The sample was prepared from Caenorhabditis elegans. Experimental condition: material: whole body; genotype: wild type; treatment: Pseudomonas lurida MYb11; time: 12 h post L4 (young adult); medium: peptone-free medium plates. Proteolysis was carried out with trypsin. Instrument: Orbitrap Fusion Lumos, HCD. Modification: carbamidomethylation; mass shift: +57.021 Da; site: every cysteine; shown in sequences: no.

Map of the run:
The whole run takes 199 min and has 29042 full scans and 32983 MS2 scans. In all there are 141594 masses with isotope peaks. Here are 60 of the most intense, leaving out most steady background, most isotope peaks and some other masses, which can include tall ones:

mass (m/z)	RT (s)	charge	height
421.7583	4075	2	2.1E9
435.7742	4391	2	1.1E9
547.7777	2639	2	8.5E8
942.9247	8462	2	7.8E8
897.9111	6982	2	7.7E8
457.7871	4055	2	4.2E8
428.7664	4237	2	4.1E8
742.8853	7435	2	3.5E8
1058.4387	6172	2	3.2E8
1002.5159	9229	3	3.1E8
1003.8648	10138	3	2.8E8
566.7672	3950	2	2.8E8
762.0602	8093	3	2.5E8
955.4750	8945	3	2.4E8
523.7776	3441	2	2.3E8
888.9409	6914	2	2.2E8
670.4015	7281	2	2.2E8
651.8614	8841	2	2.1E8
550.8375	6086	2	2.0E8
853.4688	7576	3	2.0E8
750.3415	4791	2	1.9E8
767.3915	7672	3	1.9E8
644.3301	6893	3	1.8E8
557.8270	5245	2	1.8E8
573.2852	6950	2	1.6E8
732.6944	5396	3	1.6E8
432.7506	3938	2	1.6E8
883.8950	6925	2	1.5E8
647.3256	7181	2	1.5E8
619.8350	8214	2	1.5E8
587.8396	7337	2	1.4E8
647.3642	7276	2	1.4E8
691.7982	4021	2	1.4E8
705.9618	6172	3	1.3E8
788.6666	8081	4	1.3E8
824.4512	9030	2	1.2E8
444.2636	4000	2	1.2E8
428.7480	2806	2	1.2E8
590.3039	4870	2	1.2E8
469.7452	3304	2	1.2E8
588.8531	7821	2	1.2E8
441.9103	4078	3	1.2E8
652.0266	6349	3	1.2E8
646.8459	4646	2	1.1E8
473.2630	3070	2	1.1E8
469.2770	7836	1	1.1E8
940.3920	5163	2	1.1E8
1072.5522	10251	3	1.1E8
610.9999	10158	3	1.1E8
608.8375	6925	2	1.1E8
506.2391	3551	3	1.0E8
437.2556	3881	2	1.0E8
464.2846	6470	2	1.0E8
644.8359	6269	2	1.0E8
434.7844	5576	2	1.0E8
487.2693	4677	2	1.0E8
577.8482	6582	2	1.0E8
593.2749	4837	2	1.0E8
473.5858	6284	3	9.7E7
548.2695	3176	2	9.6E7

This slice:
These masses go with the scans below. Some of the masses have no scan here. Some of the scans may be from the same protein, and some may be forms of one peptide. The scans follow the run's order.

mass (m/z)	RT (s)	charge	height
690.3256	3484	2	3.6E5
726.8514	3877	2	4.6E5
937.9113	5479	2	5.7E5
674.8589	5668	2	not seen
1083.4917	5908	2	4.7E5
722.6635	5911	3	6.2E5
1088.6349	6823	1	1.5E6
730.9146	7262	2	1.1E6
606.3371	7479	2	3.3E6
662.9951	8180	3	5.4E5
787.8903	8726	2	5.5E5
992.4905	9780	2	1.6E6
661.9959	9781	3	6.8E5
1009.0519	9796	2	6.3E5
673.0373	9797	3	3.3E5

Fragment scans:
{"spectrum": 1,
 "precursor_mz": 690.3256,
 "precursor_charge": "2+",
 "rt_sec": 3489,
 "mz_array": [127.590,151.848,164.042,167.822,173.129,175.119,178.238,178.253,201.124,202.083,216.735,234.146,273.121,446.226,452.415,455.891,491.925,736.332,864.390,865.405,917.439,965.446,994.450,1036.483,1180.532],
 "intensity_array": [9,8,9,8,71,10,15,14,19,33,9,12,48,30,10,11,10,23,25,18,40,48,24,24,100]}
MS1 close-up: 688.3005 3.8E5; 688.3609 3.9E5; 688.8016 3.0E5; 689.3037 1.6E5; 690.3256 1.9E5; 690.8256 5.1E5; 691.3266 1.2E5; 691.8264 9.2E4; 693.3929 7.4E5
Putative IDs:
1) SNAIEAYNAPDSK, 0.99
From: Chromatin-remodeling complex ATPase chain isw-1 (isw-1, P41877)
Ions assigned:
234.146	y2
446.226	y4
865.405	y8
994.450	y9
202.083	b2
273.121	b3

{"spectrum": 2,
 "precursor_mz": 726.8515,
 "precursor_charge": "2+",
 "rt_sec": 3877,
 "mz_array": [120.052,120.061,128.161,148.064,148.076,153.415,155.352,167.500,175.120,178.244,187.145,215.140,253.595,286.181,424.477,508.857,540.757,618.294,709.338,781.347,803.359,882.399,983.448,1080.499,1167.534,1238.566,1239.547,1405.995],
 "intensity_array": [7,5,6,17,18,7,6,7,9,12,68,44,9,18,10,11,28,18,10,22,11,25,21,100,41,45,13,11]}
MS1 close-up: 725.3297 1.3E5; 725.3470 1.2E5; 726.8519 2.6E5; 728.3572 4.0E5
Putative IDs:
1) TLASPTTYEANER, 0.99
From: Alpha-mannosidase (aman-2, Q2PJ74)
Ions assigned:
175.120	y1
618.294	y5
781.347	y6
882.399	y7
983.448	y8
1080.499	y9
540.757	y9²⁺
1167.534	y10
1238.566	y11
215.140	b2
286.181	b3
187.145	a2

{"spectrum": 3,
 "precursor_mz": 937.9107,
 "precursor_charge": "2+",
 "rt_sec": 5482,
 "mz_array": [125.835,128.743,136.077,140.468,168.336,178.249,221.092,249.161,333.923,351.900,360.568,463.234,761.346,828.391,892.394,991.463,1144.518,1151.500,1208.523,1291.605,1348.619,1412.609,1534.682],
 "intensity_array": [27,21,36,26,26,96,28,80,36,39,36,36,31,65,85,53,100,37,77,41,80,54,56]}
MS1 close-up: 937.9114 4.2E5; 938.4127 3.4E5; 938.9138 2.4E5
Putative IDs:
1) IYGEGFGCVNQNDM(ox)VR, 0.90
From: DUF19 domain-containing protein (CELE_Y57G11B.5, O18224)
Ions assigned:
892.394	y7
991.463	y8
1151.500	y9
1208.523	y10
1412.609	y12
1144.518	y10-CH4SO
1348.619	y12-CH4SO
1534.682	y14-CH4SO
249.161	a2
136.077	Y immonium

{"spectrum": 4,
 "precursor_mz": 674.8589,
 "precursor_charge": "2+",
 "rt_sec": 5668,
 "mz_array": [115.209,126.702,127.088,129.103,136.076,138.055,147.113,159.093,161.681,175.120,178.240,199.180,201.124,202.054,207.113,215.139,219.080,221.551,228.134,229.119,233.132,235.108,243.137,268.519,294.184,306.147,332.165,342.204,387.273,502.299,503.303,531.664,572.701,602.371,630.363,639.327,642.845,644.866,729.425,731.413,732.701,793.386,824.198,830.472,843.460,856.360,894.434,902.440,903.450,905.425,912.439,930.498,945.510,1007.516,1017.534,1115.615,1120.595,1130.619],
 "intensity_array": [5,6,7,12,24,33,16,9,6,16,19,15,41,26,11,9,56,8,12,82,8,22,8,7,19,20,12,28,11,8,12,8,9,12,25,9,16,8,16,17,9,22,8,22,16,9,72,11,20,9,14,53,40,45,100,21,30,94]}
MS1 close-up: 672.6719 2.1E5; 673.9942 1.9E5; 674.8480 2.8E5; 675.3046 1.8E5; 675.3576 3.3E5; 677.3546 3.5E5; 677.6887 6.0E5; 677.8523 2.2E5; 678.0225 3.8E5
Putative IDs:
1) VEIITNNAAEFK, 0.99
From: Alpha-mannosidase (aman-2, Q2PJ74)
Ions assigned:
147.113	y1
294.184	y2
793.386	y7
894.434	y8
1007.516	y9
1120.595	y10
229.119	b2
342.204	b3
129.103	y1-H2O
201.124	a2
Apparently also in the isolation window: AM(ox)LSSNVQDLVR/2 at m/z 674.85, with y1 175.120, b2 219.080, b3 332.165, y3 387.273, y4 502.299, y5 630.363, y6 729.425, y8 930.498, y9 1017.534, y10 1130.619

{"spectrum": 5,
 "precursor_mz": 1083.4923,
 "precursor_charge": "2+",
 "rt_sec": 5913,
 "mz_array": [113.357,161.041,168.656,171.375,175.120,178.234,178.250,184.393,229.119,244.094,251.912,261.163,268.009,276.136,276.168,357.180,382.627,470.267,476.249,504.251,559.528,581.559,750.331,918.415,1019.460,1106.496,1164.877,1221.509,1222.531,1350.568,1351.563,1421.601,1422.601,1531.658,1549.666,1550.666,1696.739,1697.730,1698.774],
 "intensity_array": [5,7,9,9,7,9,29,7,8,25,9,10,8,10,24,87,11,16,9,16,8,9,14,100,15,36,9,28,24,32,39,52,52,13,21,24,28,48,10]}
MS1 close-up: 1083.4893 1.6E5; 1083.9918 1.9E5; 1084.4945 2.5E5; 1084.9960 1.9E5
Putative IDs:
1) IDQIFQAEDSTPACNAETR, 0.99
From: DUF19 domain-containing protein (CELE_Y57G11B.5, O18224)
Ions assigned:
175.120	y1
276.168	y2
476.249	y4
750.331	y6
918.415	y8
1019.460	y9
1106.496	y10
1221.509	y11
1350.568	y12
1421.601	y13
1549.666	y14
1696.739	y15
229.119	b2
357.180	b3
470.267	b4
1531.658	y14-H2O
244.094	internal DQ
261.163	internal IF
276.136	internal FQ
504.251	internal DQIF
1351.563	y12 M+1
1422.601	y13 M+1
1550.666	y14 M+1
1697.730	y15 M+1

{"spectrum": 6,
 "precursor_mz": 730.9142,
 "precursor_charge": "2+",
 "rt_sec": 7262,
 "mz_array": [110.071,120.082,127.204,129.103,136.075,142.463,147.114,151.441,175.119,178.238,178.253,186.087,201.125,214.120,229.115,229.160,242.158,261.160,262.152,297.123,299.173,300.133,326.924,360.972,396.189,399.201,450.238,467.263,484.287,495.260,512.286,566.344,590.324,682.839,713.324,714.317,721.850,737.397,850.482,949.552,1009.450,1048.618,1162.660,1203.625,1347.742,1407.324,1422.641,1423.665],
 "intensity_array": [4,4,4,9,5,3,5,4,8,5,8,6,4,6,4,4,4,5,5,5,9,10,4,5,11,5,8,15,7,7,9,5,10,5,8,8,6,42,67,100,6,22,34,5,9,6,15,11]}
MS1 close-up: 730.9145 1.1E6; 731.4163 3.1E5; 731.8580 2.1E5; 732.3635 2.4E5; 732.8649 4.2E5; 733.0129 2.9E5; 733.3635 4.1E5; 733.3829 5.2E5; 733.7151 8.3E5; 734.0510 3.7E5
Putative IDs:
1) IGQNVVLFNTLSR, 0.99
From: Alpha-mannosidase (aman-2, Q2PJ74)
Ions assigned:
175.119	y1
262.152	y2
590.324	y5
737.397	y6
850.482	y7
949.552	y8
1048.618	y9
1162.660	y10
1347.742	y12
299.173	b3
512.286	b5
396.189	b4-NH3
495.260	b5-NH3
484.287	a5
186.087	internal GQ
201.125	internal LS
214.120	internal NV
261.160	internal LF
300.133	internal GQN
399.201	internal GQNV
120.082	F immonium

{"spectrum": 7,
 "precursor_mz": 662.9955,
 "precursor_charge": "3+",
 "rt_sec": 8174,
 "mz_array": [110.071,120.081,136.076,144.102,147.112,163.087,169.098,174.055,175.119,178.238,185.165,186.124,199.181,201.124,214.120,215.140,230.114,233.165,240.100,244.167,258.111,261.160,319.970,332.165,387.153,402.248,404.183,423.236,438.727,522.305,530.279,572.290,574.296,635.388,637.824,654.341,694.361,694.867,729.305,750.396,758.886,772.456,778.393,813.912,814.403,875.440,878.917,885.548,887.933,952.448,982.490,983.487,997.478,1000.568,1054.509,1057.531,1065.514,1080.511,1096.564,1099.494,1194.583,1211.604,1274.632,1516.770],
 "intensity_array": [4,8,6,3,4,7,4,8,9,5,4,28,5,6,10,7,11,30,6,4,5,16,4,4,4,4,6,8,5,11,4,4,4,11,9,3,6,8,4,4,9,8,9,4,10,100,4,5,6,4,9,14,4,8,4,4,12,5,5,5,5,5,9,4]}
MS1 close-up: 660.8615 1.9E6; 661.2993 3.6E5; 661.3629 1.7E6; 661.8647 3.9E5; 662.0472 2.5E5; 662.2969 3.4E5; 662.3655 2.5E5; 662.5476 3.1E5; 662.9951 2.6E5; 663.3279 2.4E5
Putative IDs:
1) NVEQELNCDLHLVTFR, 0.99
From: Alpha-mannosidase (aman-2, Q2PJ74)
Ions assigned:
175.119	y1
423.236	y3
522.305	y4
635.388	y5
772.456	y6
885.548	y7
1000.568	y8
1274.632	y10
637.824	y10²⁺
694.361	y11²⁺
1516.770	y12
758.886	y12²⁺
214.120	b2
572.290	y9-NH3²⁺
813.912	y13-H2O²⁺
814.403	y13-NH3²⁺
878.917	y14-NH3²⁺
186.124	a2
387.153	internal EQE
110.071	H immonium
120.081	F immonium
694.867	y11²⁺ M+1

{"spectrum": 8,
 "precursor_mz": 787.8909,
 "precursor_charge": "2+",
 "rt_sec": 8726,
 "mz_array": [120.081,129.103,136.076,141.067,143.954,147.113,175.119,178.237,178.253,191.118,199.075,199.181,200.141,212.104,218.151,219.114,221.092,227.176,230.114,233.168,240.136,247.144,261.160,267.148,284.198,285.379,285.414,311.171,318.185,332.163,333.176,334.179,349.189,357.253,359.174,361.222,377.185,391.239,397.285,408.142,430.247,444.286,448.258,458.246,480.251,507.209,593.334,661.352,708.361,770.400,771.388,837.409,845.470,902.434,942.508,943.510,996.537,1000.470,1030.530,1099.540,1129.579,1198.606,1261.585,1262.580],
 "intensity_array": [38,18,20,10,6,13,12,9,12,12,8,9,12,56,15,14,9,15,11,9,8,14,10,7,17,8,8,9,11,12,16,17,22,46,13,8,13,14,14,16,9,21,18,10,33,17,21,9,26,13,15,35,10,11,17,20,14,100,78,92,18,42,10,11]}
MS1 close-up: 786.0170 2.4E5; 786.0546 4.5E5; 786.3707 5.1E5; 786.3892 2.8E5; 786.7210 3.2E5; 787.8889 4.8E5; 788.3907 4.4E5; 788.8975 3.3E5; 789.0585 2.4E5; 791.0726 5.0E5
Putative IDs:
1) GTAFVVYEDIFDAK, 0.99
From: Splicing factor 3B subunit 6-like protein (sftb-6, Q8ITY4)
Ions assigned:
147.113	y1
218.151	y2
333.176	y3
480.251	y4
593.334	y5
708.361	y6
837.409	y7
1000.470	y8
1099.540	y9
1198.606	y10
230.114	b3
377.185	b4
129.103	y1-H2O
200.141	y2-H2O
141.067	b2-H2O
212.104	b3-H2O
359.174	b4-H2O
458.246	b5-H2O
349.189	a4
191.118	internal AF-CO
219.114	internal AF
233.168	internal IF-CO
247.144	internal FV
261.160	internal IF
318.185	internal AFV
408.142	internal YED
507.209	internal VYED
120.081	F immonium
136.076	Y immonium

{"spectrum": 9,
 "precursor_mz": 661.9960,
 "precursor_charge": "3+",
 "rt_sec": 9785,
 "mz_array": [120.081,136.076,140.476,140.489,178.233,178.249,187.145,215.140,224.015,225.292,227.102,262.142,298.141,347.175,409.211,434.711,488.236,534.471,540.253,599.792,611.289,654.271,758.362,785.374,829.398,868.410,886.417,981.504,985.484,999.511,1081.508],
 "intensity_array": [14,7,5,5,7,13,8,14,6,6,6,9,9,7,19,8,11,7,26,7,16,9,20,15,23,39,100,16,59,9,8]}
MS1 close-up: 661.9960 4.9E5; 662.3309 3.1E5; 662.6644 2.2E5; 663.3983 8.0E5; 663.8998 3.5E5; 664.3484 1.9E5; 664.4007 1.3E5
Putative IDs:
1) LTGTDPEATIVGAFAMFDK, 0.99
From: Myosin regulatory light chain 2 (mlc-2, P19626)
Ions assigned:
262.142	y2
409.211	y3
540.253	y4
611.289	y5
758.362	y6
829.398	y7
985.484	y9
215.140	b2
488.236	b5
785.374	b8
886.417	b9
999.511	b10
434.711	y8-H2O²⁺
868.410	b9-H2O
981.504	b10-H2O
187.145	a2
227.102	internal PE
298.141	internal PEA
347.175	internal GAFA
120.081	F immonium

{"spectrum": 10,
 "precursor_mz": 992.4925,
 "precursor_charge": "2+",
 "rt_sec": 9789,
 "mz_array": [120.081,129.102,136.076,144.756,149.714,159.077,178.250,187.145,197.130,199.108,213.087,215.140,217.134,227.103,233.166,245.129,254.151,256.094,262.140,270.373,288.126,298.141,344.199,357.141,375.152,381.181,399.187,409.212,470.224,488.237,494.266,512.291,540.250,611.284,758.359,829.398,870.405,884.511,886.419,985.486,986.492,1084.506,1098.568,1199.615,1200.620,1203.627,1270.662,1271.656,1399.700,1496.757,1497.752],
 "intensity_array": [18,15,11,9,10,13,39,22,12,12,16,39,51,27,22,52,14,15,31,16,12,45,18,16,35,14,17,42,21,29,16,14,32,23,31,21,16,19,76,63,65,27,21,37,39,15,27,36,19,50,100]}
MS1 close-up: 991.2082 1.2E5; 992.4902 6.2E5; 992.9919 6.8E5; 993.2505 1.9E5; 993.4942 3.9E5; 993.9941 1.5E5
The same neutral mass as scan 9, at another charge and at about the same time. Shared peaks include scan 9's b9, y2, y3, y4, y5, y6, y7 and y9.
Putative IDs:
1) LTGTDPEATIVGAFAMFDK, 0.99
From: Myosin regulatory light chain 2 (mlc-2, P19626)
Ions assigned:
262.140	y2
409.212	y3
540.250	y4
611.284	y5
758.359	y6
829.398	y7
985.486	y9
1199.615	y11
1270.662	y12
1399.700	y13
1496.757	y14
215.140	b2
488.237	b5
886.419	b9
1098.568	b11
129.102	y1-H2O
197.130	b2-H2O
254.151	b3-H2O
470.224	b5-H2O
187.145	a2
159.077	internal TG
199.108	internal PE-CO
213.087	internal DP
227.103	internal PE
298.141	internal PEA
375.152	internal TGTD
399.187	internal PEAT
120.081	F immonium
986.492	y9 M+1
1200.620	y11 M+1
1271.656	y12 M+1

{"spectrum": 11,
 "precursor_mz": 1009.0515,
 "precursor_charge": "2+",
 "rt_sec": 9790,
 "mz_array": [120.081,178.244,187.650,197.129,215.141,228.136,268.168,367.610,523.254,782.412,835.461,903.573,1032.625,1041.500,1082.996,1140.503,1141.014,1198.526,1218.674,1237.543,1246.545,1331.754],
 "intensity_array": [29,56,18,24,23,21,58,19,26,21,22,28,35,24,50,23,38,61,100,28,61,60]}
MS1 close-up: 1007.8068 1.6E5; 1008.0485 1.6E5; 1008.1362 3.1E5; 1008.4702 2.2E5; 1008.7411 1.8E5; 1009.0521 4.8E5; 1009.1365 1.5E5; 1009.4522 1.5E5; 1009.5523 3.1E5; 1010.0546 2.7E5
Putative IDs:
1) ATLGNTQLGEEVLNFLVAK, 0.60
From: Fungal lipase-type domain-containing protein (CELE_Y54G2A.45, Q4R165), if the peptide is right
Ions assigned:
903.573	y8
1032.625	y9
1218.674	y11
1331.754	y12
268.168	b3-H2O
782.412	b8-NH3
197.129	internal TL-H2O
215.141	internal TL
228.136	internal LN
120.081	F immonium

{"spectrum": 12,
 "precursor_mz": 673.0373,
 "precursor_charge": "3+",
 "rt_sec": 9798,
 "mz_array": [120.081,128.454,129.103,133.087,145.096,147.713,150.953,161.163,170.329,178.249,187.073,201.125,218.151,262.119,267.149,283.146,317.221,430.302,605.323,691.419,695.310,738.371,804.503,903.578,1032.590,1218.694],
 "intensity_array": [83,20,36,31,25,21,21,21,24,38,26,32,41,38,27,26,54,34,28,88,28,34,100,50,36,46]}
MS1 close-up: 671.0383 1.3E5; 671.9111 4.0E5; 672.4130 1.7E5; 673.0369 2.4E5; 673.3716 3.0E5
Putative IDs:
1) ATLGNTQLGEEVLNFLVAK, 0.90
From: Fungal lipase-type domain-containing protein (CELE_Y54G2A.45, Q4R165)
Ions assigned:
218.151	y2
317.221	y3
430.302	y4
691.419	y6
804.503	y7
903.578	y8
1032.590	y9
1218.694	y11
129.103	y1-H2O
201.125	y2-NH3
145.096	a2
187.073	internal GE
262.119	internal NF
120.081	F immonium

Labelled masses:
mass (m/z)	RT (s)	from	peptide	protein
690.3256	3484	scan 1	SNAIEAYNAPDSK	isw-1
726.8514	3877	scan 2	TLASPTTYEANER	aman-2
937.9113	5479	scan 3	IYGEGFGCVNQNDM(ox)VR	DUF19 domain-containing protein (O18224)
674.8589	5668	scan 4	VEIITNNAAEFK	aman-2
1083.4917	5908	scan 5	IDQIFQAEDSTPACNAETR	DUF19 domain-containing protein (O18224)
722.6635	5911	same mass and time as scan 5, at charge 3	IDQIFQAEDSTPACNAETR	DUF19 domain-containing protein (O18224)
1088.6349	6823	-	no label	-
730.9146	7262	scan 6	IGQNVVLFNTLSR	aman-2
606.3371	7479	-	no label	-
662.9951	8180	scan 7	NVEQELNCDLHLVTFR	aman-2
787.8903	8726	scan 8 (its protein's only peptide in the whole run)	GTAFVVYEDIFDAK	sftb-6 (rests on one peptide)
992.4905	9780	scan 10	LTGTDPEATIVGAFAMFDK	mlc-2
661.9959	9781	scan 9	LTGTDPEATIVGAFAMFDK	mlc-2
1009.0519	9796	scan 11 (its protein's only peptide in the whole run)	ATLGNTQLGEEVLNFLVAK (uncertain)	Fungal lipase-type domain-containing protein (Q4R165), if the peptide is right (rests on one peptide)
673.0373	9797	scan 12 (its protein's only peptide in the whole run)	ATLGNTQLGEEVLNFLVAK	Fungal lipase-type domain-containing protein (Q4R165) (rests on one peptide)

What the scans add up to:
- Scans 2, 4, 6 and 7: 4 peptides of Alpha-mannosidase (aman-2, Q2PJ74). These scans cover residues 643-655, 730-741 and 1037-1065 of its 1145 residues.
- Scans 3 and 5: 2 peptides of DUF19 domain-containing protein (CELE_Y57G11B.5, O18224). These scans cover residues 29-47 and 116-131 of its 225 residues.